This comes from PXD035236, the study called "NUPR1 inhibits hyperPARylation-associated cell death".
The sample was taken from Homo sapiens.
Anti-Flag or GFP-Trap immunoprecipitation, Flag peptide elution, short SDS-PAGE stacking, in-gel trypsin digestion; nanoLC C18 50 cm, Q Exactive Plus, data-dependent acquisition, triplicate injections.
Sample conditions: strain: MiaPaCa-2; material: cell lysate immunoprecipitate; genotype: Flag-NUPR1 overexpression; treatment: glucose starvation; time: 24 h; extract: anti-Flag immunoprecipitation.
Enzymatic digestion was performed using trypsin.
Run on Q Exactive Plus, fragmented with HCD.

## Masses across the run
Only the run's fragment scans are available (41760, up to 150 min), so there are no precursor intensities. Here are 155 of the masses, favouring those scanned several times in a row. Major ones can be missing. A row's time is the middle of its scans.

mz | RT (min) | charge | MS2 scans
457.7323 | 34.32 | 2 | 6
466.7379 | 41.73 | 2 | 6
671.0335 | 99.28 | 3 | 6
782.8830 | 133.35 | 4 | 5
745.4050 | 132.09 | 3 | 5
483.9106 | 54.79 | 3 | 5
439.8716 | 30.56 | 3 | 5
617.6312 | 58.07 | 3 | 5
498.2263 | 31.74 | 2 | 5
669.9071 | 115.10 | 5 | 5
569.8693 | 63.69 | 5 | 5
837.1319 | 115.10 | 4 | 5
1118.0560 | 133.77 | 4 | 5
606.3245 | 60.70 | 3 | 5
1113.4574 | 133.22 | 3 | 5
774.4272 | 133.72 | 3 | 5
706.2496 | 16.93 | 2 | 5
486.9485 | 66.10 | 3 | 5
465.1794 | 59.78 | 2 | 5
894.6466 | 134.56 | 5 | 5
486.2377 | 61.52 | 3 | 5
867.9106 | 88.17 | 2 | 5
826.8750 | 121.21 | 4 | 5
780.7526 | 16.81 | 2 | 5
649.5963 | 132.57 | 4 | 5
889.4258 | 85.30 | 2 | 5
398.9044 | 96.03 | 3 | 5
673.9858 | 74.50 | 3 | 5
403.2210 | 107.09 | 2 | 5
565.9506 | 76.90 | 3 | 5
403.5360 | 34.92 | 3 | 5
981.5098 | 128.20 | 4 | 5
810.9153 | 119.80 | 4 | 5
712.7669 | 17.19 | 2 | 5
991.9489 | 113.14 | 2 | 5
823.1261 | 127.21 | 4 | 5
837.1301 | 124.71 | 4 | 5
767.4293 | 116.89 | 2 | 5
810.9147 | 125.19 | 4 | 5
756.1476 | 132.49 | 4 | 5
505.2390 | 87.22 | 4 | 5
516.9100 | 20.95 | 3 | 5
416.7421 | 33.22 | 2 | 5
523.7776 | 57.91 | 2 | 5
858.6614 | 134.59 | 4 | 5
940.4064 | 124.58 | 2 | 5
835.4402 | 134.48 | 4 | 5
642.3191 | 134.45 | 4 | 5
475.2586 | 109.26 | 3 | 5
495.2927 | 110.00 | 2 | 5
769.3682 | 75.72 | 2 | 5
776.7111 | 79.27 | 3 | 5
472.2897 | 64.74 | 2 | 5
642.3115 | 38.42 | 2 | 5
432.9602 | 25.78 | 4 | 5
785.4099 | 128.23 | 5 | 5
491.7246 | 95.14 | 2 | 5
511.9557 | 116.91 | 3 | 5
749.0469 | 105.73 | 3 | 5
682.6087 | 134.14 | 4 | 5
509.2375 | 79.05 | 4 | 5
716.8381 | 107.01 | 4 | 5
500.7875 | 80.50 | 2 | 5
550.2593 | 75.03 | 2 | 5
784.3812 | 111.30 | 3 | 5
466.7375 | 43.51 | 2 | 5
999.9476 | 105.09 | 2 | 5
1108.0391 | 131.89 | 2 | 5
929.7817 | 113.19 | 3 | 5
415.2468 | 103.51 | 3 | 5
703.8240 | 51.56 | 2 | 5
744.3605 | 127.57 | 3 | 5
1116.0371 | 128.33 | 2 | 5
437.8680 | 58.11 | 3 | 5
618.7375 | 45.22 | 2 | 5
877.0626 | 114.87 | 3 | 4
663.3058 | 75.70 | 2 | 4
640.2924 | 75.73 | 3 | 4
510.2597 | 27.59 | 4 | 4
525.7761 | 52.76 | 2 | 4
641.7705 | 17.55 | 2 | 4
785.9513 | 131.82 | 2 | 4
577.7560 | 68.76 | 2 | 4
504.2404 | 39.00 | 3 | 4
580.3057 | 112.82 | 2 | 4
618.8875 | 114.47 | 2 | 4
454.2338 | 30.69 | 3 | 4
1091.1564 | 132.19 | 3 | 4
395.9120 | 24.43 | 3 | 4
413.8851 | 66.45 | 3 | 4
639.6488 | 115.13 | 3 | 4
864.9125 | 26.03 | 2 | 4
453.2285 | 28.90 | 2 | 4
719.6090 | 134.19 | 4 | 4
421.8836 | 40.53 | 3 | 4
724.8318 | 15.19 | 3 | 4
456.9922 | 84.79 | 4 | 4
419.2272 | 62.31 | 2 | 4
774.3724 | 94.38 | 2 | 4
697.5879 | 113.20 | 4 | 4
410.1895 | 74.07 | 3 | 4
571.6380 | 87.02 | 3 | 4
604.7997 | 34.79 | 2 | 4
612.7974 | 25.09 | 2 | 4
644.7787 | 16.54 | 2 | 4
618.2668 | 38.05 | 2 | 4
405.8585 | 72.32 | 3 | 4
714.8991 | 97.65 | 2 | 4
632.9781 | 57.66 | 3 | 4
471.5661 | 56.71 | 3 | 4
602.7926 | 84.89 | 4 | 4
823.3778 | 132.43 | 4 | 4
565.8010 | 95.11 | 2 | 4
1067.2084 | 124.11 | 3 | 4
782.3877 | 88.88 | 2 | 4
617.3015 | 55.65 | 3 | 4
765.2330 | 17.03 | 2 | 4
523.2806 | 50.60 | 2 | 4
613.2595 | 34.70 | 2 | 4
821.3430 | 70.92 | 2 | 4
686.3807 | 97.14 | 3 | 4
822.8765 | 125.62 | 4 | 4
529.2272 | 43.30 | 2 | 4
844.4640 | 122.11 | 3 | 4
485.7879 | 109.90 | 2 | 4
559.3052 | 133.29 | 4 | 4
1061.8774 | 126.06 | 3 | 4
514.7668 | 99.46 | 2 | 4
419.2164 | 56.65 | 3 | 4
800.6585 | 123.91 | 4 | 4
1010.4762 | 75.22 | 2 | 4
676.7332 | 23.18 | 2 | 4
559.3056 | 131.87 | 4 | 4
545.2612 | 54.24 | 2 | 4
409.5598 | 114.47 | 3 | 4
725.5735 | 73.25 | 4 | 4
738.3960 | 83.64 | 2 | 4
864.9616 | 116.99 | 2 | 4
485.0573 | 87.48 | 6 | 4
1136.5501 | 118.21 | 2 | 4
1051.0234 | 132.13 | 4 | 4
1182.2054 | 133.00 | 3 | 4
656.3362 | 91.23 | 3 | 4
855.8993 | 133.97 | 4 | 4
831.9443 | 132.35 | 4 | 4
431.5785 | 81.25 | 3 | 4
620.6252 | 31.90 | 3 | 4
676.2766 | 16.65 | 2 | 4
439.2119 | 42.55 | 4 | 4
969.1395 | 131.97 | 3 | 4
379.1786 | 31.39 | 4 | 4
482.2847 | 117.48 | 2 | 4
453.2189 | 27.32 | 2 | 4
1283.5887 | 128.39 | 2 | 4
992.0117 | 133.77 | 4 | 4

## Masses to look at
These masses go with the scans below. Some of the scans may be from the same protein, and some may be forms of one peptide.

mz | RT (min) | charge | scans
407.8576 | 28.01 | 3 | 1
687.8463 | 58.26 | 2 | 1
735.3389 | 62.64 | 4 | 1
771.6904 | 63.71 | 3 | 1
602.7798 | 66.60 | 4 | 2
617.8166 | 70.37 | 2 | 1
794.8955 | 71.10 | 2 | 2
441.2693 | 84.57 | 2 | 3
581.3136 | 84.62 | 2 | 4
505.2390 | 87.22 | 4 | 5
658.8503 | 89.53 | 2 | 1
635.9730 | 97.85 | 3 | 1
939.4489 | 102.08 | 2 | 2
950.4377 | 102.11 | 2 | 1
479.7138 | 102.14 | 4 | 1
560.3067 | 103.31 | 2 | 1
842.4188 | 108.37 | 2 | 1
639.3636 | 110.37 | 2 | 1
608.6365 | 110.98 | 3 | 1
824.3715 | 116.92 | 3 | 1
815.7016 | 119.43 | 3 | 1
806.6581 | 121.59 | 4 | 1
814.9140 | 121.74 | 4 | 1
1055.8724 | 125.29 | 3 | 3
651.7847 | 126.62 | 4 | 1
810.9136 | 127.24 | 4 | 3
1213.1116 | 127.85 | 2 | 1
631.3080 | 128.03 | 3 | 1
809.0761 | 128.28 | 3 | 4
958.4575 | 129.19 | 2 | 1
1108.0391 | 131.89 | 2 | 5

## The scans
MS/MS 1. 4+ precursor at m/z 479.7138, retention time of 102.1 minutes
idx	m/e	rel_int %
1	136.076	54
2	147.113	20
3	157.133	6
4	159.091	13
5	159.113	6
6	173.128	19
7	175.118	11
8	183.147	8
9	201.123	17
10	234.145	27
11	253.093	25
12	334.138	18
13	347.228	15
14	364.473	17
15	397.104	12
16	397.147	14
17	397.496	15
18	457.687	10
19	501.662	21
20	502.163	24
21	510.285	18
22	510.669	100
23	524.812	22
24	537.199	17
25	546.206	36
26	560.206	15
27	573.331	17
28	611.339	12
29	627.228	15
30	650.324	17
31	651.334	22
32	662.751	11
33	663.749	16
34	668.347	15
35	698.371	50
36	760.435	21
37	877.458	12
Assigned peaks: 510.669 -> b9 2+, 136.076 -> Y immonium, 698.371 -> y6, 234.145 -> y2, 253.093 -> b2, 502.163 -> b9-H2O 2+ isotope, 501.662 -> b9-H2O 2+, 147.113 -> y1, 173.128 -> int. IS-CO, 201.123 -> int. IS, 347.228 -> y3, 560.206 -> b10 2+, 397.147 -> b4, 397.104 -> b7 2+, 611.339 -> y5
Call: HDSGDQDINVVSTYISK + a calcium ion in place of two protons (+37.947 Da) (site open)
Probability correct: 90%
From: 5'-nucleotidase (NT5E, P21589)

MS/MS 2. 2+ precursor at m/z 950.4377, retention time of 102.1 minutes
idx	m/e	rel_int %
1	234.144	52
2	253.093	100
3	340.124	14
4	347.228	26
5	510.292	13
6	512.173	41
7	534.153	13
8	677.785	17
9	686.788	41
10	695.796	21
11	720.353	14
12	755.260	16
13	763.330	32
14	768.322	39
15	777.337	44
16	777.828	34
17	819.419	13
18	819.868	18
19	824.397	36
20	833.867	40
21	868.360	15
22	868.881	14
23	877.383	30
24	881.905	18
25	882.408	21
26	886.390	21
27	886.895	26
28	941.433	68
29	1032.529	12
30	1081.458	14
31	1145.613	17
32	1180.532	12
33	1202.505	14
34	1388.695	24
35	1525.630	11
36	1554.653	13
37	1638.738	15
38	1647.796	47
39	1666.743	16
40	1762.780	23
Assigned peaks: none made
Call: no confident match

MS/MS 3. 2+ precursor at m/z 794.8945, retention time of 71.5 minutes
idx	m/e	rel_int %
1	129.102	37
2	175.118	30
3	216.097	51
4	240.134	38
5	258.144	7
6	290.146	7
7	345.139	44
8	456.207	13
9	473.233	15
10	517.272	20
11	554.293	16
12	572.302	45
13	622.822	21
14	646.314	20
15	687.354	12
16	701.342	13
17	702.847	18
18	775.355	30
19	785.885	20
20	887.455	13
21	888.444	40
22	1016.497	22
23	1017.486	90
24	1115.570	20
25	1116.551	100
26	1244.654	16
Assigned peaks: none made
Call: unidentified
Seems to contain ions of: TNEKVELQELNDR, charge 2, m/z 794.40; its peaks: 175.118 -> y1, 216.097 -> b2, 290.146 -> y2, 345.139 -> b3, 473.233 -> b4, 517.272 -> y4, 572.302 -> b5, 646.314 -> y5, 701.342 -> b6, 887.455 -> y7, 1016.497 -> y8, 1115.570 -> y9

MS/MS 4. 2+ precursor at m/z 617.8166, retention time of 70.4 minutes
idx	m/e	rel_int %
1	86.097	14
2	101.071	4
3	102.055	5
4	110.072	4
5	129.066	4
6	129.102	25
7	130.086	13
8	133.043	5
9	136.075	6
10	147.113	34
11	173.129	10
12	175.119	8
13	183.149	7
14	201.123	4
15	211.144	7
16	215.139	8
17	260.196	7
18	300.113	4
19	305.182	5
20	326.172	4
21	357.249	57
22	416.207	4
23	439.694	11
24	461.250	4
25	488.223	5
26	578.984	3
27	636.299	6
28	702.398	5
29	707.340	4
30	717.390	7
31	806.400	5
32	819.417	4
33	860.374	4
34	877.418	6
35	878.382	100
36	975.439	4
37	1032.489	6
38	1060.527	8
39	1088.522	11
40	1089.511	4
Assigned peaks: 878.382 -> b7, 357.249 -> y3, 147.113 -> y1, 129.102 -> y1-H2O, 86.097 -> L/I immonium, 130.086 -> y1-NH3, 439.694 -> b7 2+, 1088.522 -> b9, 1060.527 -> a9, 183.149 -> int. PL-CO, 211.144 -> int. PL, 260.196 -> y2, 136.075 -> Y immonium, 488.223 -> b8 2+, 133.043 -> a1, 416.207 -> b3, 819.417 -> y7, 300.113 -> b2-NH3, 326.172 -> int. DPL, 860.374 -> b7-H2O, 975.439 -> b8
Call: C[+57.0215]RVPSYDPLK
Probability correct: 90%
From: 5'-nucleotidase (NT5E, P21589)

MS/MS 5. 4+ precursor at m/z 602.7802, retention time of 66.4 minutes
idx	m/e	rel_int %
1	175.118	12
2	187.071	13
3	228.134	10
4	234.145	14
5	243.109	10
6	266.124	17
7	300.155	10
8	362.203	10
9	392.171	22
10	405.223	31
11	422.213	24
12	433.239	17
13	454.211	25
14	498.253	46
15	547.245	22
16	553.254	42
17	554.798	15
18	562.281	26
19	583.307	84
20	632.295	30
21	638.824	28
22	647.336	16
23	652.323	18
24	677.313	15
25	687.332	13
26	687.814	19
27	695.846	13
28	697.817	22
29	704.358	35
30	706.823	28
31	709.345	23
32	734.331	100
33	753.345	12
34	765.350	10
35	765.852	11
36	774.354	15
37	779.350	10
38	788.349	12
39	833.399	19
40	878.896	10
Assigned peaks: 734.331 -> y7, 553.254 -> b5, 706.823 -> b13 2+, 562.281 -> y5, 422.213 -> b4, 709.345 -> b7, 697.817 -> b13-H2O 2+, 833.399 -> y8, 652.323 -> b6, 433.239 -> y4, 266.124 -> b2, 677.313 -> y6, 234.145 -> y2, 788.349 -> b14 2+, 878.896 -> y16 2+, 779.350 -> b14-H2O 2+, 362.203 -> y3
Call: HQGVMVGMGQK[+57.0215]DSYVGDEAQSK
Probability correct: 35%
Not ruled out: HQGVMVGMGQKD[+57.0215]SYVGDEAQSK [25%]; HQGVMVGM[+57.0215]GQKDSYVGDEAQSK [15%]
Same sequence; the site is what is uncertain.
From: Actin, cytoplasmic 1 (ACTB, P60709) (or a close relative), if the peptide is right

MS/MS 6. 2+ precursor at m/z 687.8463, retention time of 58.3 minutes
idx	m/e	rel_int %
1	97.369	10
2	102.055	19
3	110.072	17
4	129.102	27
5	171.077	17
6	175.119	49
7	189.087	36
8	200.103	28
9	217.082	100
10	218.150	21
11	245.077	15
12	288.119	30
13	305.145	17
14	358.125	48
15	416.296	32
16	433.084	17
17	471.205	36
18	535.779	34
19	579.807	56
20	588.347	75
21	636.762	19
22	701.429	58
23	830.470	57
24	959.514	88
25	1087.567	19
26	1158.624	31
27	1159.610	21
Assigned peaks: 217.082 -> b2, 959.514 -> y8, 588.347 -> y5, 701.429 -> y6, 830.470 -> y7, 579.807 -> y10 2+, 175.119 -> y1, 189.087 -> a2, 535.779 -> y9-NH3 2+, 416.296 -> y3, 288.119 -> b3, 200.103 -> int. AQ, 102.055 -> E immonium, 1087.567 -> y9
Call: SEAQEEIGDLKR
Probability correct: 99%
From: Cytospin-A (SPECC1L, Q69YQ0)

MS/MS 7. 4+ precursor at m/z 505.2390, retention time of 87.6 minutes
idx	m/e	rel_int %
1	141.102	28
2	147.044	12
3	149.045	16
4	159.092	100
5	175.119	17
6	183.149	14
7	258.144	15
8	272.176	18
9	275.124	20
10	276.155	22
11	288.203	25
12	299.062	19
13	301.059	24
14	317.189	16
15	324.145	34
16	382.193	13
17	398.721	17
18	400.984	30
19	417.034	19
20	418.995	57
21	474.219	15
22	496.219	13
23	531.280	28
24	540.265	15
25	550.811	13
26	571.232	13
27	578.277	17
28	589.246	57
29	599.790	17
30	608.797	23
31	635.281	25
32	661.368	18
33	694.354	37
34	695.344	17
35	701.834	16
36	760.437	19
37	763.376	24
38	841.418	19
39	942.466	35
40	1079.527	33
Assigned peaks: none made
Call: unassigned

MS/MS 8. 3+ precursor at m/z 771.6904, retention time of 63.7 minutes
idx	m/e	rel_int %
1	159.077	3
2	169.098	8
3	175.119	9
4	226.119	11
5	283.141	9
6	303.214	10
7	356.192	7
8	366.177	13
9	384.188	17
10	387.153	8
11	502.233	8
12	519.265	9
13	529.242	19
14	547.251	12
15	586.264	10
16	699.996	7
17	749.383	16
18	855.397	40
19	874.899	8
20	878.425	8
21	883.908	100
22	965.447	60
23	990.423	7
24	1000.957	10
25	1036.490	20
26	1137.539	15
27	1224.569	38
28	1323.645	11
Assigned peaks: 883.908 -> y17 2+, 965.447 -> y8, 855.397 -> y16 2+, 1224.569 -> y11, 1036.490 -> y9, 529.242 -> b6-H2O, 384.188 -> b5, 749.383 -> y6, 1137.539 -> y10, 366.177 -> b5-H2O, 547.251 -> b6, 226.119 -> int. GPA, 1323.645 -> y12, 303.214 -> y2, 1000.957 -> y19 2+, 586.264 -> b7-H2O, 175.119 -> y1, 283.141 -> int. GGPA, 874.899 -> y17-H2O 2+, 169.098 -> int. PA, 878.425 -> y7, 387.153 -> int. PSSD, 356.192 -> a5, 699.996 -> y20 3+, 990.423 -> b11, 159.077 -> b2
Call: TGGPAYGPSSDVSTASETESEKR
Probability correct: 99%
From: RNA-binding protein FXR2 (FXR2, P51116)

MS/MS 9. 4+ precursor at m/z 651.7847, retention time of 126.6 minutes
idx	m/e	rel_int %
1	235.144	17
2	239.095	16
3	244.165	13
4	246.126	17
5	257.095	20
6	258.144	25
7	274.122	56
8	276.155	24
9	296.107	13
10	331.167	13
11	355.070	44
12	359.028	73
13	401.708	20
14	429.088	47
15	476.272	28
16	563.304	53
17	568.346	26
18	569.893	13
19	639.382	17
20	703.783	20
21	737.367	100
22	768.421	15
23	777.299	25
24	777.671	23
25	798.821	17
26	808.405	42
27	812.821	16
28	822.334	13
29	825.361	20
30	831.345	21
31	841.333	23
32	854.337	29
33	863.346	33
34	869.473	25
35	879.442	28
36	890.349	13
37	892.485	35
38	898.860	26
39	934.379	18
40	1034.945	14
Assigned peaks: 737.367 -> y7, 274.122 -> b2, 563.304 -> y5, 808.405 -> y8, 476.272 -> y4, 879.442 -> y9, 258.144 -> y2-H2O, 276.155 -> y2, 246.126 -> a2, 1034.945 -> y19 2+
Call: LC[+57.0215]YVALDFEQEM[+15.9949]ATAASSSSLEK + a calcium ion in place of two protons (+37.947 Da) (site open)
Probability correct: 40%
From: Actin, cytoplasmic 1 (ACTB, P60709) (or a close relative), if the peptide is right

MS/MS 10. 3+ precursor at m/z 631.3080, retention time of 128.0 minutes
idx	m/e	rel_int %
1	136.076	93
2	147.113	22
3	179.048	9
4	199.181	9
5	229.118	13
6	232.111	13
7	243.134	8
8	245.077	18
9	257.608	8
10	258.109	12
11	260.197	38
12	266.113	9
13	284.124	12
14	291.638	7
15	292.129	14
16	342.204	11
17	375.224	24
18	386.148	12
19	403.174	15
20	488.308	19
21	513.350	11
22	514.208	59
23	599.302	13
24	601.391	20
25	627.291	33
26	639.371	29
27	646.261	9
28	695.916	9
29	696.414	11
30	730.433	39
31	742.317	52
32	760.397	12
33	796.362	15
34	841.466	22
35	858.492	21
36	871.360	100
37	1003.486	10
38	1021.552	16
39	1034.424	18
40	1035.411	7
Assigned peaks: none made
Call: unidentified

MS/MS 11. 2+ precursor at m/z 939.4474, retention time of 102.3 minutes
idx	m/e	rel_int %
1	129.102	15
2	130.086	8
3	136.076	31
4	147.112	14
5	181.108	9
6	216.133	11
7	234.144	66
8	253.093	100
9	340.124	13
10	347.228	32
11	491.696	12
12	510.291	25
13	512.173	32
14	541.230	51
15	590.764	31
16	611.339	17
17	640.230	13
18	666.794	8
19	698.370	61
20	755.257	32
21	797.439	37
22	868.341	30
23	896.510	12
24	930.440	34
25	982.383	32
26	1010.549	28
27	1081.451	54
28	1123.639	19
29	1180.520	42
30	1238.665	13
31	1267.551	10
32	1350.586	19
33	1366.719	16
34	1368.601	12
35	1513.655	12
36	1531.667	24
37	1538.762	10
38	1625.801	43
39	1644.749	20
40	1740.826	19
Relative to scan 1, the neutral mass is about 37.95 Da lighter. Shared peaks include scan 1's b2, y1, y2, y3, y5 and y6. Moved by the same mass, divided by the ion's charge: that scan's b9 2+ to 491.696, b10 2+ to 541.230.
Assigned peaks: 253.093 -> b2, 234.144 -> y2, 698.370 -> y6, 1081.451 -> b10, 541.230 -> b10 2+, 1625.801 -> y15, 1180.520 -> b11, 797.439 -> y7, 930.440 -> precursor-H2O 2+, 982.383 -> b9, 755.257 -> b7, 512.173 -> b5, 347.228 -> y3, 136.076 -> Y immonium, 590.764 -> b11 2+, 868.341 -> b8, 1010.549 -> y9, 510.291 -> y4, 1531.667 -> b14, 1644.749 -> b15, 1350.586 -> b13-H2O, 1123.639 -> y10, 1740.826 -> y16, 611.339 -> y5, 1366.719 -> y12, 129.102 -> y1-H2O, 147.112 -> y1, 1238.665 -> y11, 640.230 -> b6, 340.124 -> b3, 1513.655 -> b14-H2O, 896.510 -> y8, 1368.601 -> b13, 491.696 -> b9 2+, 216.133 -> y2-H2O, 1538.762 -> y14, 1267.551 -> b12, 130.086 -> y1-NH3
Call: HDSGDQDINVVSTYISK
Probability correct: 99%
From: 5'-nucleotidase (NT5E, P21589)

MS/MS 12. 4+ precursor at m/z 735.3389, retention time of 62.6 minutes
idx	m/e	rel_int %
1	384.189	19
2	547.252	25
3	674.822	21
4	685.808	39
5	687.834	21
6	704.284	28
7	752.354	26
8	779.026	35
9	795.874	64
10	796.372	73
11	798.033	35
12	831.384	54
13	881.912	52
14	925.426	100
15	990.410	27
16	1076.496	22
Against scan 8, the neutral mass is about 625.28 Da heavier. The peaks in common include that scan's b5, b6 and b11.
Assigned peaks: 925.426 -> y16 2+, 796.372 -> y13 2+ isotope, 795.874 -> y13 2+, 831.384 -> y14 2+, 881.912 -> y15 2+, 798.033 -> y22 3+, 779.026 -> y21 3+, 990.410 -> b11, 752.354 -> y12 2+, 547.252 -> b6, 687.834 -> y11 2+, 384.189 -> b5
Call: TGGPAYGPSSDVSTASETESEKREEPNR
Probability correct: 90%
From: RNA-binding protein FXR2 (FXR2, P51116)

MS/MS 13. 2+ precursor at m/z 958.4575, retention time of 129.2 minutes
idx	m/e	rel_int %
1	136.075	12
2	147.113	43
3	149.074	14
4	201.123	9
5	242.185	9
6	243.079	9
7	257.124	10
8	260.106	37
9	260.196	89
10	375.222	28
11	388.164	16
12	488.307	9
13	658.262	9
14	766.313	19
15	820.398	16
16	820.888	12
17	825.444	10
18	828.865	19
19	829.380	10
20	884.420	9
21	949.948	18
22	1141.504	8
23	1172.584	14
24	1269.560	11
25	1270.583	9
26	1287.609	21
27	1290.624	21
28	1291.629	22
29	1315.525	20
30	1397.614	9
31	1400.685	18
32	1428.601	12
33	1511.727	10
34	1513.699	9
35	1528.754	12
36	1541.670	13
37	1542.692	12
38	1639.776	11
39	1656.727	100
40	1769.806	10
Assigned peaks: 1656.727 -> b13, 260.196 -> y2, 147.113 -> y1, 260.106 -> b2, 375.222 -> y3, 1287.609 -> y10, 1315.525 -> b10, 766.313 -> b6, 1400.685 -> y11, 949.948 -> precursor-NH3 2+, 820.398 -> y13-NH3 2+, 388.164 -> b3, 1541.670 -> b12, 136.075 -> Y immonium, 1528.754 -> y12, 1428.601 -> b11, 1639.776 -> y13-NH3, 1511.727 -> y12-NH3, 1769.806 -> b14, 257.124 -> int. QQ, 488.307 -> y4, 1513.699 -> a12, 243.079 -> b2-NH3, 884.420 -> y14-NH3 2+, 1270.583 -> y10-NH3, 242.185 -> y2-H2O
Call: MQQQLDEYQELLDIK and a sodium ion in place of a proton (+21.982 Da), position not fixed by the fragments
Probability correct: 90%
From: Prelamin-A/C (LMNA, P02545)

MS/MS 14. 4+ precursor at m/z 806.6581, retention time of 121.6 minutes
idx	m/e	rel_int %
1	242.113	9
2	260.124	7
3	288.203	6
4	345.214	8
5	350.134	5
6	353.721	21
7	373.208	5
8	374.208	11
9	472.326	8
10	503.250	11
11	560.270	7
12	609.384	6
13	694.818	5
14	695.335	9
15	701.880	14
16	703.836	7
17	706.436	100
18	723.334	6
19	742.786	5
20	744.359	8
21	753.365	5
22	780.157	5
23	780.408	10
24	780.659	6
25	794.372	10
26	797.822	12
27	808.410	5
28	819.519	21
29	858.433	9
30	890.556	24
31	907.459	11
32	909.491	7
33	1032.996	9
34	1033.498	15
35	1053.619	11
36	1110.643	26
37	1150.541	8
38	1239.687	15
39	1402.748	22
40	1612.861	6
Assigned peaks: none made
Call: no reliable match

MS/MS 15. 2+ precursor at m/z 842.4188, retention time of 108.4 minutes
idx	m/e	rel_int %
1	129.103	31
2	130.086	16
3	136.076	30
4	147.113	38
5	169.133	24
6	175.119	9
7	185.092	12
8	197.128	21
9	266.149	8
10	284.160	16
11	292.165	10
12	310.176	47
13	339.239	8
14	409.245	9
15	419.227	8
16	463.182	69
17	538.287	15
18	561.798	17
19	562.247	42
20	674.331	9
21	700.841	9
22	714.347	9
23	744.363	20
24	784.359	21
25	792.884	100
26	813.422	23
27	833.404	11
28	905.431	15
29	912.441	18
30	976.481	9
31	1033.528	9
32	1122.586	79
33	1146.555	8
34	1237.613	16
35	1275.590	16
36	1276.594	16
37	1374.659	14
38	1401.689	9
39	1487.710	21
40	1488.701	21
Assigned peaks: 792.884 -> y13 2+, 1122.586 -> y9, 463.182 -> int. PSYD, 310.176 -> y2, 562.247 -> b5, 147.113 -> y1, 129.103 -> y1-H2O, 136.076 -> Y immonium, 169.133 -> a2, 784.359 -> y6, 197.128 -> b2, 1487.710 -> y12, 1488.701 -> y12 isotope, 744.363 -> y12 2+, 912.441 -> y7, 561.798 -> y9 2+, 130.086 -> y1-NH3, 1237.613 -> y10, 1276.594 -> b11 isotope, 1275.590 -> b11, 284.160 -> b3, 538.287 -> y4, 1374.659 -> b12, 185.092 -> int. PS, 292.165 -> y2-H2O, 700.841 -> y11 2+, 409.245 -> y3, 714.347 -> int. PLKMDE, 266.149 -> b3-H2O, 339.239 -> int. PLK, 1146.555 -> b10
Call: VPSYDPLKMDEVYK
Probability correct: 99%
From: 5'-nucleotidase (NT5E, P21589)

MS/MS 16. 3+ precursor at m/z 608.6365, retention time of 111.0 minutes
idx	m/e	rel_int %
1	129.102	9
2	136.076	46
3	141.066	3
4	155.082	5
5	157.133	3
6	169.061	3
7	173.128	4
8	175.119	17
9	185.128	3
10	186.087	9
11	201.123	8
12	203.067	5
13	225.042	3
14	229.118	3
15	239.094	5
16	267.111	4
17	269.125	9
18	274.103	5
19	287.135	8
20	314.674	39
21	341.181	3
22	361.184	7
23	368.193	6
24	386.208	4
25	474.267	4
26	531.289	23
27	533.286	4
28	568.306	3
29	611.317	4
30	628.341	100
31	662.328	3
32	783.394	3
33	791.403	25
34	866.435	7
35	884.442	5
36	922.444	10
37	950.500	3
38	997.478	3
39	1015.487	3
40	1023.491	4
Assigned peaks: 628.341 -> y6, 136.076 -> Y immonium, 314.674 -> y6 2+, 791.403 -> y7, 531.289 -> y5, 175.119 -> y1, 922.444 -> y8, 269.125 -> b3-H2O, 186.087 -> b2, 287.135 -> b3, 201.123 -> int. TV, 361.184 -> y3, 368.193 -> b4-H2O, 884.442 -> b10-H2O, 155.082 -> int. PG, 474.267 -> y4, 611.317 -> y6-NH3, 1023.491 -> y9, 173.128 -> int. TV-CO, 568.306 -> b6-H2O, 169.061 -> b2-NH3, 1015.487 -> b11-H2O, 157.133 -> int. IA-CO, 185.128 -> int. IA, 783.394 -> b9-H2O
Call: ANTVLSGGTTMYPGIADR
Probability correct: 99%
From: Actin, cytoplasmic 1 (ACTB, P60709) (or a close relative)

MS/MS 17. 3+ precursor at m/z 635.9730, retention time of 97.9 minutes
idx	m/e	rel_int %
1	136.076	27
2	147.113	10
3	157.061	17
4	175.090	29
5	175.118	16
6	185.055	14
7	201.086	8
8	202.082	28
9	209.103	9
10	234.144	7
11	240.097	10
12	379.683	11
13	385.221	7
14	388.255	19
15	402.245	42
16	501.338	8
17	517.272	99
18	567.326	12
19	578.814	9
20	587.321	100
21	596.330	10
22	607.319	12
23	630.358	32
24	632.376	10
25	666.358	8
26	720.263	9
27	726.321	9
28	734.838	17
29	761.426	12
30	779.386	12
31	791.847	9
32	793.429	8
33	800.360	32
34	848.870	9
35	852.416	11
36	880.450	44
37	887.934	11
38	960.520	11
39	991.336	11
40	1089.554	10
Assigned peaks: 175.090 -> a2, 388.255 -> y4, 761.426 -> y7, 779.386 -> y14-NH3 2+, 960.520 -> y9, 852.416 -> y15 2+, 887.934 -> y16 2+, 632.376 -> y6, 147.113 -> y1, 1089.554 -> y10, 501.338 -> y5, 666.358 -> y12 2+
Call: MAEQDNKEAQEMIGALK
Probability correct: 99%
From: Cytospin-A (SPECC1L, Q69YQ0)

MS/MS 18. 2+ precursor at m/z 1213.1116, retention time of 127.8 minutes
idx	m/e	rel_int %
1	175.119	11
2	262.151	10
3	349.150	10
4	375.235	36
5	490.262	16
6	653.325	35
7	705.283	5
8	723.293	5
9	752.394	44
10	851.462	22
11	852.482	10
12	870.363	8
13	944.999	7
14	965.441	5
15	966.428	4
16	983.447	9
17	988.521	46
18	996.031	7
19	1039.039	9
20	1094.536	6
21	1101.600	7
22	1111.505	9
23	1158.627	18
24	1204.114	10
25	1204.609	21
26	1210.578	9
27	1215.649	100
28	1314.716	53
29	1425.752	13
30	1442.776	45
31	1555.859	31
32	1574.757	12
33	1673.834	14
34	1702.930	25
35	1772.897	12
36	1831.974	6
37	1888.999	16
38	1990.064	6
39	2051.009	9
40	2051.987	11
Assigned peaks: 1215.649 -> y11, 1314.716 -> y12, 988.521 -> y8, 1442.776 -> y13, 752.394 -> y6, 375.235 -> y3, 653.325 -> y5, 1555.859 -> y14, 1702.930 -> y15, 851.462 -> y7, 1204.609 -> precursor-NH3 2+, 1158.627 -> y10, 490.262 -> y4, 1888.999 -> y17, 1673.834 -> b16, 1425.752 -> y13-NH3, 1574.757 -> b15, 1772.897 -> b17, 175.119 -> y1, 262.151 -> y2, 1204.114 -> precursor-H2O 2+, 349.150 -> b3, 1210.578 -> b11, 1111.505 -> b10, 1039.039 -> y19 2+, 983.447 -> b9, 870.363 -> b8, 944.999 -> y17 2+, 1101.600 -> y9, 1831.974 -> y16, 723.293 -> b7, 965.441 -> b9-H2O, 705.283 -> b7-H2O, 966.428 -> b9-NH3
Call: YGQSTGEFLQVGGIHVVYDLSR
Probability correct: 99%
From: 5'-nucleotidase (NT5E, P21589)

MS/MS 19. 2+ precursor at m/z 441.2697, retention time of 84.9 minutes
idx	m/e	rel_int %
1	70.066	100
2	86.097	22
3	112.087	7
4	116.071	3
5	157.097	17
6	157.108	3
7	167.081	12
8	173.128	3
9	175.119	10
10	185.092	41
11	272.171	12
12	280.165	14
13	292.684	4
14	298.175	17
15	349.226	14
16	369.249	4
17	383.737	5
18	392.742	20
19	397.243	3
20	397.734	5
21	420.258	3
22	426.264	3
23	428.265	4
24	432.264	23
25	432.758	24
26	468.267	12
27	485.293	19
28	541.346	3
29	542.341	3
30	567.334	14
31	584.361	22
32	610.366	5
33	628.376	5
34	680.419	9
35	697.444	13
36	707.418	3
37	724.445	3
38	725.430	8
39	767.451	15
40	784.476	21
Assigned peaks: 70.066 -> P immonium, 185.092 -> b2, 432.758 -> precursor-NH3 2+, 432.264 -> precursor-H2O 2+, 584.361 -> y5, 86.097 -> L/I immonium, 784.476 -> y7, 392.742 -> y7 2+, 485.293 -> y4, 157.097 -> a2, 298.175 -> b3, 767.451 -> y7-NH3, 349.226 -> y6 2+, 567.334 -> y5-NH3, 280.165 -> b3-H2O, 697.444 -> y6, 167.081 -> b2-H2O, 468.267 -> y4-NH3, 272.171 -> y2, 175.119 -> y1, 680.419 -> y6-NH3, 112.087 -> R-NH3 immonium, 610.366 -> b6, 383.737 -> y7-H2O 2+, 292.684 -> y5 2+, 369.249 -> a4, 707.418 -> b7, 397.243 -> b4, 157.108 -> y1-H2O
Call: PSIVGRPR
Probability correct: 99%
From: Actin, cytoplasmic 1 (ACTB, P60709) (or a close relative)

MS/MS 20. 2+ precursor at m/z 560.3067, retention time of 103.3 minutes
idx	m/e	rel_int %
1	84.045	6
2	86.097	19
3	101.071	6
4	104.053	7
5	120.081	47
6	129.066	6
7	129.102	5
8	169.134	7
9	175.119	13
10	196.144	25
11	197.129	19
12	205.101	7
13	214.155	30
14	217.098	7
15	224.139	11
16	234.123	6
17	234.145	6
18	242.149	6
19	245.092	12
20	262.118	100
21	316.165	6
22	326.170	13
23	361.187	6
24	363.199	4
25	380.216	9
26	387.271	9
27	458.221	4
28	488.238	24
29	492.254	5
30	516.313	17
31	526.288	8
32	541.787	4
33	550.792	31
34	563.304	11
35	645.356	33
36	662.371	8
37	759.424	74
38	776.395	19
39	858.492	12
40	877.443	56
Assigned peaks: 262.118 -> b2, 759.424 -> y7, 120.081 -> F immonium, 197.129 -> int. VP, 86.097 -> L/I immonium, 245.092 -> b2-NH3, 858.492 -> y8, 563.304 -> y5, 380.216 -> y7 2+, 662.371 -> y6, 526.288 -> int. PVSLE, 169.134 -> int. VP-CO, 234.123 -> a2, 361.187 -> b3, 84.045 -> E-H2O immonium, 234.145 -> y2, 129.102 -> y1-H2O
Call: FNVPVSLESK
Probability correct: 99%
From: SAP domain-containing ribonucleoprotein (SARNP, P82979)
Probable second peptide in the scan: QITMEELVR, charge 2, m/z 559.80; its peaks: 175.119 -> y1, 242.149 -> b2, 387.271 -> y3, 516.313 -> y4, 645.356 -> y5, 776.395 -> y6, 877.443 -> y7

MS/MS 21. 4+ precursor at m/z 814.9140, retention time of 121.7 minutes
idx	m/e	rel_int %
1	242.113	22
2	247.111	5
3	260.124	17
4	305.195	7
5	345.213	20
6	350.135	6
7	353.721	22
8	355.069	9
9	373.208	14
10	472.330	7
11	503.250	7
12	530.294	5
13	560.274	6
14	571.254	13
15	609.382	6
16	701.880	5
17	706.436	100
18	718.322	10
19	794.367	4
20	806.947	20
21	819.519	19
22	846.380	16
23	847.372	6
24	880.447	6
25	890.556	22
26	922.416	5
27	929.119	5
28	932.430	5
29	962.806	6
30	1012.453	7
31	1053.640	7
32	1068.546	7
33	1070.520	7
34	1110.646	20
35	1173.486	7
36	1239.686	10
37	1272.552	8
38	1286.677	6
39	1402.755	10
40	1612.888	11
Assigned peaks: 706.436 -> y6, 242.113 -> b3-H2O, 890.556 -> y8, 353.721 -> y6 2+, 1110.646 -> y10, 345.213 -> y6-NH3 2+, 806.947 -> y14 2+, 819.519 -> y7, 260.124 -> b3, 373.208 -> b4, 1612.888 -> y14, 1239.686 -> y11, 1402.755 -> y12, 472.330 -> y4, 503.250 -> int. PIYE, 305.195 -> y5 2+, 350.135 -> int. YEG, 609.382 -> y5, 560.274 -> int. PIYEG, 701.880 -> y12 2+, 929.119 -> b26 3+, 247.111 -> int. VM[+15.9949]
Call: TTGIVM[+15.9949]DSGDGVTH[+57.0215]TVPIYEGYALPHAILR
Probability correct: 15%
Not ruled out: TTGIVM[+15.9949]D[+57.0215]SGDGVTHTVPIYEGYALPHAILR [10%]; TTGIVM[+15.9949]DSGD[+57.0215]GVTHTVPIYEGYALPHAILR [10%]
Same sequence; the site is what is uncertain.
From: Actin, cytoplasmic 1 (ACTB, P60709) (or a close relative), if the peptide is right

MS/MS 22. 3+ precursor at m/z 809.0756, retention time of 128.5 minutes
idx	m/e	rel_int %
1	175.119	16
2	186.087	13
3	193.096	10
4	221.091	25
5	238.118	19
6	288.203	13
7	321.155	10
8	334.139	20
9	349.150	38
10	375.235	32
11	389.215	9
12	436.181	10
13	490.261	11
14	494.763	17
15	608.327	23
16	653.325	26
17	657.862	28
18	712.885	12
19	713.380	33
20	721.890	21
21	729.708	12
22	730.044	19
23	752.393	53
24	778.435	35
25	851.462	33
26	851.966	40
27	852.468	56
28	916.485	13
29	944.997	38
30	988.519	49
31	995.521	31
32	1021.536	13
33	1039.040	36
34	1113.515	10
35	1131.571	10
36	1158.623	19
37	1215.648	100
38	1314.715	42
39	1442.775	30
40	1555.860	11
Same neutral mass as scan 18, at another charge. Shared peaks include that scan's y8, y10, y11, y12, y13, y14, y17 2+ and y19 2+.
Assigned peaks: 1215.648 -> y11, 852.468 -> y15 2+ isotope, 752.393 -> y6, 988.519 -> y8, 1314.715 -> y12, 851.966 -> y15 2+, 349.150 -> b3, 944.997 -> y17 2+, 1039.040 -> y19 2+, 778.435 -> y14 2+, 713.380 -> y13-NH3 2+, 851.462 -> y7, 375.235 -> y3, 995.521 -> y18 2+, 1442.775 -> y13, 657.862 -> y12 2+, 653.325 -> y5, 221.091 -> b2, 608.327 -> y11 2+, 721.890 -> y13 2+, 334.139 -> int. GEF, 1158.623 -> y10, 494.763 -> y8 2+, 175.119 -> y1, 916.485 -> y16 2+, 186.087 -> int. GQ, 712.885 -> y13-H2O 2+, 1555.860 -> y14, 490.261 -> y4, 321.155 -> a3, 193.096 -> a2, 436.181 -> b4, 1131.571 -> y21 2+, 389.215 -> int. FLQ
Call: YGQSTGEFLQVGGIHVVYDLSR
Probability correct: 99%
From: 5'-nucleotidase (NT5E, P21589)

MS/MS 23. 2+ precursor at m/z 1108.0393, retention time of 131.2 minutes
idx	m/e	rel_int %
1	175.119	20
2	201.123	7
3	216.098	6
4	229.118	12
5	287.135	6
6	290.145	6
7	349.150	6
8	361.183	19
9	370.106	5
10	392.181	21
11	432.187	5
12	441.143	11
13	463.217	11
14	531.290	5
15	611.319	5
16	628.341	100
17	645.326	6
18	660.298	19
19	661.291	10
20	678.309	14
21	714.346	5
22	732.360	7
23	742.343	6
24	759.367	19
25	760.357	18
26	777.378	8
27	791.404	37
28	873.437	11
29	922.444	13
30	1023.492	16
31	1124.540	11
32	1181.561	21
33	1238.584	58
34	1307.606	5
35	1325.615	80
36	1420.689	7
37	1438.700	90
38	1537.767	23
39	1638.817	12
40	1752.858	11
Relative to scan 16, this peptide measures about 391.18 Da heavier. The peaks in common include that scan's y1, y3, y5, y6, y7, y8 and y9. Moved by the same mass: that scan's b3 to 678.309 (b6 here).
Assigned peaks: 628.341 -> y6, 1438.700 -> y14, 1325.615 -> y13, 1238.584 -> y12, 791.404 -> y7, 1537.767 -> y15, 392.181 -> b3, 1181.561 -> y11, 175.119 -> y1, 759.367 -> b7-H2O, 660.298 -> b6-H2O, 361.183 -> y3, 760.357 -> b7-NH3, 1023.492 -> y9, 678.309 -> b6, 922.444 -> y8, 229.118 -> b2, 1638.817 -> y16, 463.217 -> b4, 1124.540 -> y10, 1752.858 -> y17, 873.437 -> b8-NH3, 777.378 -> b7, 201.123 -> a2, 1420.689 -> y14-H2O, 349.150 -> int. YAN, 216.098 -> int. NT, 290.145 -> y2, 287.135 -> int. ANT, 1307.606 -> y13-H2O, 611.319 -> y6-NH3, 531.290 -> y5
Call: DLYANTVLSGGTTMYPGIADR
Probability correct: 99%
From: Actin, cytoplasmic 1 (ACTB, P60709) (or a close relative)

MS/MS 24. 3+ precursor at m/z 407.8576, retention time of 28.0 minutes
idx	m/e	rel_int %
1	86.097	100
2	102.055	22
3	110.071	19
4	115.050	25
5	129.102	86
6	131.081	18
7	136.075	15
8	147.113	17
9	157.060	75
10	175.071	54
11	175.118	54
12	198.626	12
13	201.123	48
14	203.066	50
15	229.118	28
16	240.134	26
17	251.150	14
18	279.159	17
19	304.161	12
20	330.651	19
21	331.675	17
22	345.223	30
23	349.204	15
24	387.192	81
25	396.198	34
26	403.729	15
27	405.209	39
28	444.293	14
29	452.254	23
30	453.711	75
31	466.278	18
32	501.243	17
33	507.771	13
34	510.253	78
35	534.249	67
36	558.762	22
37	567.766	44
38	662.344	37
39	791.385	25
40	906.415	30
Assigned peaks: 86.097 -> L/I immonium, 510.253 -> y8 2+, 453.711 -> y7 2+, 534.249 -> y4, 175.071 -> a2, 175.118 -> y1, 203.066 -> b2, 201.123 -> int. DL-CO, 567.766 -> y9 2+, 405.209 -> y3, 662.344 -> y5, 396.198 -> y6 2+, 906.415 -> y7, 229.118 -> int. DL, 791.385 -> y6, 558.762 -> y9-H2O 2+, 102.055 -> E immonium, 331.675 -> y5 2+, 501.243 -> y8-H2O 2+, 304.161 -> y2
Call: SDLDEKETER
Probability correct: 99%
From: Cytospin-A (SPECC1L, Q69YQ0)

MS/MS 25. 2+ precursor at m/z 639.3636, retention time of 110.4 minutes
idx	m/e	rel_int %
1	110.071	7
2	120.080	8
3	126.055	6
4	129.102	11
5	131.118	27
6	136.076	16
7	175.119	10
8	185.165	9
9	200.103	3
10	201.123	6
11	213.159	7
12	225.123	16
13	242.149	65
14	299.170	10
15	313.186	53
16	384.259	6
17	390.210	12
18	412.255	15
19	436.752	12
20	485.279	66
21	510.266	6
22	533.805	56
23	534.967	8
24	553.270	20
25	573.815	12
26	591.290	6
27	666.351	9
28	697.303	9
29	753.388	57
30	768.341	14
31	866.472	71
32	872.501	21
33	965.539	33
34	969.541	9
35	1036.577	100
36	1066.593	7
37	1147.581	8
Assigned peaks: 1036.577 -> y10, 866.472 -> y8, 242.149 -> b2, 753.388 -> y7, 313.186 -> b3, 965.539 -> y9, 553.270 -> y5, 136.076 -> Y immonium, 225.123 -> b2-NH3, 412.255 -> b4, 390.210 -> y4, 573.815 -> y11-H2O 2+, 175.119 -> y1, 299.170 -> int. QAV, 666.351 -> y6, 185.165 -> int. VL-CO, 213.159 -> int. VL, 384.259 -> a4, 201.123 -> int. LS, 200.103 -> int. QA
Call: IQAVLSLYASGR
Probability correct: 99%
From: Actin, cytoplasmic 1 (ACTB, P60709) (or a close relative)

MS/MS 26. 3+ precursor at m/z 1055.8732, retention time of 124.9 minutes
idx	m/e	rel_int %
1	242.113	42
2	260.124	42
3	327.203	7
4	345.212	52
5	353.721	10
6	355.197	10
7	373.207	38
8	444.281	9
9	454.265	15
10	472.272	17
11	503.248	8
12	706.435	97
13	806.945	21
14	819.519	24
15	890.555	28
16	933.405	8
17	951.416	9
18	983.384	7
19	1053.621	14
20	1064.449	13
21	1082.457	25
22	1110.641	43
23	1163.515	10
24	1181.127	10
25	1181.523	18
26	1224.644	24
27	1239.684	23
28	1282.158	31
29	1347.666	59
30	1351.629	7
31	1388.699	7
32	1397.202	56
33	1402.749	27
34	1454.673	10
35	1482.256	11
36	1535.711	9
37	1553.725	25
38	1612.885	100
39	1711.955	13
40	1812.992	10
Assigned peaks: 1612.885 -> y14, 706.435 -> y6, 1397.202 -> y26 2+, 345.212 -> y6-NH3 2+, 1110.641 -> y10, 260.124 -> b3, 242.113 -> b3-H2O, 373.207 -> b4, 1282.158 -> y24 2+, 890.555 -> y8, 1402.749 -> y12, 1553.725 -> b16, 1224.644 -> y23 2+, 819.519 -> y7, 1239.684 -> y11, 806.945 -> y14 2+, 472.272 -> b5, 454.265 -> b5-H2O, 1053.621 -> y9, 1711.955 -> y15, 1482.256 -> y28 2+, 355.197 -> b4-H2O, 1181.127 -> y22 2+, 353.721 -> y6 2+, 1812.992 -> y16, 444.281 -> a5, 1535.711 -> b16-H2O, 503.248 -> int. PIYE, 1388.699 -> y26-NH3 2+
Call: TTGIVMDSGD[-18.0106]GVTHTVPIYEGYALPHAILR
Probability correct: 50%
Not ruled out: TTGIVMDSGDGVT[-18.0106]HTVPIYEGYALPHAILR [20%]; TTGIVMDS[-18.0106]GDGVTHTVPIYEGYALPHAILR [5%]; TTGIVMDSGDGVTHT[-18.0106]VPIYEGYALPHAILR [5%]
Same sequence; the site is what is uncertain.
From: Actin, cytoplasmic 1 (ACTB, P60709) (or a close relative)

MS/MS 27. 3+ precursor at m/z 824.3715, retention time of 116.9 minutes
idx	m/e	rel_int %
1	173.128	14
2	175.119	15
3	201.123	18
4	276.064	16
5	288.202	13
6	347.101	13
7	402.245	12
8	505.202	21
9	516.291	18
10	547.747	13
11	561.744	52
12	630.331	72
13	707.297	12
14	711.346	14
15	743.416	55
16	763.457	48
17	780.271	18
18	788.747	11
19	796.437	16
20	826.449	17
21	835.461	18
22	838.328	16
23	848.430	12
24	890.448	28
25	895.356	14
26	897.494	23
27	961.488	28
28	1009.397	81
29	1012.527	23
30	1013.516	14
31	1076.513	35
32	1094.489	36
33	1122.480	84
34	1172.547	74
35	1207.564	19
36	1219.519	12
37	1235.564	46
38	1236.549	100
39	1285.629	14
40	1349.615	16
Assigned peaks: 1236.549 -> y10, 1122.480 -> b9, 1009.397 -> b8, 1172.547 -> y10-CH4SO, 630.331 -> y5, 743.416 -> y6, 561.744 -> b9 2+, 1235.564 -> b10, 1094.489 -> a9, 1076.513 -> y9, 890.448 -> y7, 961.488 -> y8, 897.494 -> y8-CH4SO, 505.202 -> b8 2+, 1207.564 -> a10, 516.291 -> y4, 826.449 -> y7-CH4SO, 838.328 -> b6, 276.064 -> int. C[+57.0215]D, 175.119 -> y1, 895.356 -> b7, 1285.629 -> y11-CH4SO, 288.202 -> y2, 347.101 -> int. C[+57.0215]DA, 1219.519 -> y10-NH3, 402.245 -> y3, 707.297 -> b5
Call: FREC[+57.0215]NMGNLIC[+57.0215]DAM[+15.9949]INNNLR
Probability correct: 99%
From: 5'-nucleotidase (NT5E, P21589)

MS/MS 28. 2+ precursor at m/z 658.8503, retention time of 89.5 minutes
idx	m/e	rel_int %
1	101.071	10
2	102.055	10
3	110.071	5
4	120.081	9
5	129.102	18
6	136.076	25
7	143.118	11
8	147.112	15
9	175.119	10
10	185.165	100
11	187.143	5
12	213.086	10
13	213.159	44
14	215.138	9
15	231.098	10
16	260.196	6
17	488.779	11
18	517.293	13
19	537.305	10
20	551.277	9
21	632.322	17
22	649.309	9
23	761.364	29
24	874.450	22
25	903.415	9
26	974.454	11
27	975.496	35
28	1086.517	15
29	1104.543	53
Assigned peaks: 185.165 -> a2, 1104.543 -> y9, 213.159 -> b2, 975.496 -> y8, 761.364 -> y6, 874.450 -> y7, 129.102 -> y1-H2O, 632.322 -> y5, 147.112 -> y1, 517.293 -> y4, 101.071 -> Q immonium, 231.098 -> int. ET, 102.055 -> E immonium, 213.086 -> int. ET-H2O, 215.138 -> int. TL, 260.196 -> y2, 187.143 -> int. TL-CO
Call: LVETLEDQELK
Probability correct: 99%
From: Chromosome-associated kinesin KIF4A (KIF4A, O95239) (or a close relative)

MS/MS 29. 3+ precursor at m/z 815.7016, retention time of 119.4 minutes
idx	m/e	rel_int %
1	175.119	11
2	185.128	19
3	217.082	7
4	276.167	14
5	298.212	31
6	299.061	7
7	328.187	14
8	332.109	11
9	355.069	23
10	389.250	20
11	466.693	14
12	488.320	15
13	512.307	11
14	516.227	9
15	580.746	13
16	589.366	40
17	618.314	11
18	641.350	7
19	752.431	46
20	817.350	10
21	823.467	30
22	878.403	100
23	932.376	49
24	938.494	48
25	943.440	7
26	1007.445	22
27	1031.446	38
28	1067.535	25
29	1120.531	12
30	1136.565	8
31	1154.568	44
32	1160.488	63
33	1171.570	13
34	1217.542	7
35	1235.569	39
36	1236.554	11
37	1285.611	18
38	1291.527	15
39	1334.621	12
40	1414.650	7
Assigned peaks: 1160.488 -> b9, 932.376 -> b7, 938.494 -> y8, 752.431 -> y6, 1154.568 -> y10, 589.366 -> y5, 1031.446 -> b8, 823.467 -> y7, 1067.535 -> y9, 389.250 -> y3, 1285.611 -> y11, 488.320 -> y4, 1291.527 -> b10, 276.167 -> y2, 466.693 -> b7 2+, 580.746 -> b9 2+, 175.119 -> y1, 332.109 -> int. SED, 817.350 -> b6, 516.227 -> b8 2+, 1136.565 -> y10-H2O, 217.082 -> int. SE, 1414.650 -> y12
Call: IRC[+57.0215]EEEDVEMSEDAYTVLTR
Probability correct: 99%
From: RuvB-like 2 (RUVBL2, Q9Y230)

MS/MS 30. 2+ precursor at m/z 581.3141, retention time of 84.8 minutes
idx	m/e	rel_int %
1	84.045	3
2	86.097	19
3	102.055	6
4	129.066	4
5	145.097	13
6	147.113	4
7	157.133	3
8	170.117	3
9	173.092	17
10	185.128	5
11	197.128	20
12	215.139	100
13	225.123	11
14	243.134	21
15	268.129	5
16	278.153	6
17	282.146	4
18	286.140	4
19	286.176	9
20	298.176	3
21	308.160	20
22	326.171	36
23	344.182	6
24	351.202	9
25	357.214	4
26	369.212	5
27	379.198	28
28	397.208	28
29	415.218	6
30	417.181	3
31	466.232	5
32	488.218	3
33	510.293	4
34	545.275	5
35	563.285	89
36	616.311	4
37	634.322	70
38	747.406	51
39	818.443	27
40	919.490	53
Assigned peaks: 215.139 -> a2, 563.285 -> y5, 634.322 -> y6, 919.490 -> y9, 747.406 -> y7, 326.171 -> b3-H2O, 379.198 -> y3, 397.208 -> b4-H2O, 818.443 -> y8, 243.134 -> b2, 86.097 -> L/I immonium, 173.092 -> int. TA, 145.097 -> int. TA-CO, 225.123 -> b2-H2O, 286.176 -> int. ITA, 415.218 -> b4, 278.153 -> y2, 102.055 -> a1, 344.182 -> b3, 185.128 -> int. AL, 545.275 -> y5-H2O, 466.232 -> y4, 369.212 -> int. LAPS, 268.129 -> int. PST-H2O, 510.293 -> b5-H2O, 616.311 -> y6-H2O, 147.113 -> y1, 286.140 -> int. PST, 282.146 -> y5 2+, 357.214 -> int. TALA, 157.133 -> int. AL-CO, 417.181 -> int. PSTM, 84.045 -> E-H2O immonium
Call: EITALAPSTMK
Probability correct: 99%
From: Actin, cytoplasmic 1 (ACTB, P60709) (or a close relative)

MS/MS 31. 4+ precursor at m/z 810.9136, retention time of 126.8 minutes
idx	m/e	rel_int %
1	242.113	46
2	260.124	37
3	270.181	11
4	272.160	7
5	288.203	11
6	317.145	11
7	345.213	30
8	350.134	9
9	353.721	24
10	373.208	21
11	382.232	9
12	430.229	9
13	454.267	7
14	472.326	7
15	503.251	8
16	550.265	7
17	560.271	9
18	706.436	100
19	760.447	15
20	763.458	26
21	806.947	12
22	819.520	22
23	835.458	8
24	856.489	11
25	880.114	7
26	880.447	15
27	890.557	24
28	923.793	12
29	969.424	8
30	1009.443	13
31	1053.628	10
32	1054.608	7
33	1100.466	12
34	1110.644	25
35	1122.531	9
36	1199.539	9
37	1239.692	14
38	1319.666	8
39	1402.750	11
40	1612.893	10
Assigned peaks: 706.436 -> y6, 242.113 -> b3-H2O, 260.124 -> b3, 345.213 -> y6-NH3 2+, 1110.644 -> y10, 353.721 -> y6 2+, 890.557 -> y8, 819.520 -> y7, 373.208 -> b4, 880.447 -> y24 3+ isotope, 1239.692 -> y11, 806.947 -> y14 2+, 1402.750 -> y12, 856.489 -> y15 2+, 270.181 -> int. GIV, 288.203 -> y2, 1612.893 -> y14, 1053.628 -> y9, 560.271 -> int. PIYEG, 350.134 -> int. YEG, 1319.666 -> y24 2+, 503.251 -> int. PIYE, 472.326 -> y4, 454.267 -> b5-H2O, 880.114 -> y24 3+, 272.160 -> int. TGI
Call: TTGIVMDSGDGVTH[+57.0215]TVPIYEGYALPHAILR
Probability correct: 15%
Not ruled out: TTGIVMD[+57.0215]SGDGVTHTVPIYEGYALPHAILR [10%]; TTGIVMDSGD[+57.0215]GVTHTVPIYEGYALPHAILR [10%]
Same sequence; the site is what is uncertain.
From: Actin, cytoplasmic 1 (ACTB, P60709) (or a close relative), if the peptide is right

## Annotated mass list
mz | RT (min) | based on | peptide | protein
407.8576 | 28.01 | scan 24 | SDLDEKETER | SPECC1L
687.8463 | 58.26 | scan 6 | SEAQEEIGDLKR | SPECC1L
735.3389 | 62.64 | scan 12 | TGGPAYGPSSDVSTASETESEKREEPNR | FXR2
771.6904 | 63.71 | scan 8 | TGGPAYGPSSDVSTASETESEKR | FXR2
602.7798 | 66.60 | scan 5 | HQGVMVGMGQK[+57.0215]DSYVGDEAQSK (only a guess) | ACTB (or a close relative), if the peptide is right
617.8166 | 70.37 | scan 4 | C[+57.0215]RVPSYDPLK | NT5E
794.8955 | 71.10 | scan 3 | unlabelled | -
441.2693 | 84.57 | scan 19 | PSIVGRPR | ACTB (or a close relative)
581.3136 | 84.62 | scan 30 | EITALAPSTMK | ACTB (or a close relative)
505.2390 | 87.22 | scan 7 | unlabelled | -
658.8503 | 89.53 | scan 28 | LVETLEDQELK | KIF4A (or a close relative)
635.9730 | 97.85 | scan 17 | MAEQDNKEAQEMIGALK | SPECC1L
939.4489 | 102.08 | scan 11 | HDSGDQDINVVSTYISK | NT5E
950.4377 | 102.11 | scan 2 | unlabelled | -
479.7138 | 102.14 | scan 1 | HDSGDQDINVVSTYISK and a calcium ion in place of two protons (+37.947 Da), position not fixed by the fragments | NT5E
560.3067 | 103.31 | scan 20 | FNVPVSLESK | SARNP
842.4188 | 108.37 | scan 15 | VPSYDPLKMDEVYK | NT5E
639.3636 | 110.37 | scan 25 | IQAVLSLYASGR | ACTB (or a close relative)
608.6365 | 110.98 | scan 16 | ANTVLSGGTTMYPGIADR | ACTB (or a close relative)
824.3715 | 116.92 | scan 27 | FREC[+57.0215]NMGNLIC[+57.0215]DAM[+15.9949]INNNLR | NT5E
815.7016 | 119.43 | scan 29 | IRC[+57.0215]EEEDVEMSEDAYTVLTR | RUVBL2
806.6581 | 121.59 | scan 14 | unlabelled | -
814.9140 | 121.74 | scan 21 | TTGIVM[+15.9949]DSGDGVTH[+57.0215]TVPIYEGYALPHAILR (only a guess) | ACTB (or a close relative), if the peptide is right
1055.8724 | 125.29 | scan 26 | TTGIVMDSGD[-18.0106]GVTHTVPIYEGYALPHAILR (site uncertain) | ACTB (or a close relative)
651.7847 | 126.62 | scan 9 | LC[+57.0215]YVALDFEQEM[+15.9949]ATAASSSSLEK plus a calcium ion in place of two protons (+37.947 Da), site not determined (only a guess) | ACTB (or a close relative), if the peptide is right
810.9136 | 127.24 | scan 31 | TTGIVMDSGDGVTH[+57.0215]TVPIYEGYALPHAILR (only a guess) | ACTB (or a close relative), if the peptide is right
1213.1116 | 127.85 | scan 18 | YGQSTGEFLQVGGIHVVYDLSR | NT5E
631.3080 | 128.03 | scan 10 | unlabelled | -
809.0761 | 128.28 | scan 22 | YGQSTGEFLQVGGIHVVYDLSR | NT5E
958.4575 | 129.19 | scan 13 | MQQQLDEYQELLDIK, carrying a sodium ion in place of a proton (+21.982 Da) at an undetermined site | LMNA
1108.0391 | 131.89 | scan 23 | DLYANTVLSGGTTMYPGIADR | ACTB (or a close relative)

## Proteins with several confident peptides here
- Scans 1, 4, 11, 15, 18, 22 and 27: 5 peptides of 5'-nucleotidase (NT5E, P21589). These scans cover residues 355-374, 442-463, 479-494 and 518-534 of its 574 residues.
- Scans 6, 17 and 24: 3 peptides of Cytospin-A (SPECC1L, Q69YQ0). These scans cover residues 522-538, 674-683 and 765-776 of its 1117 residues.
- Scans 8 and 12: 2 peptides of RNA-binding protein FXR2 (FXR2, P51116). These scans cover residues 438-465 of its 673 residues.
- Scans 16, 19, 23, 25, 26 and 30: 6 peptides of Actin, cytoplasmic 1 (ACTB, P60709). These scans cover residues 32-39, 136-177, 292-312 and 316-326 of its 375 residues. Each could also come from a close relative. Scans 5, 9, 21 and 31 may belong here too.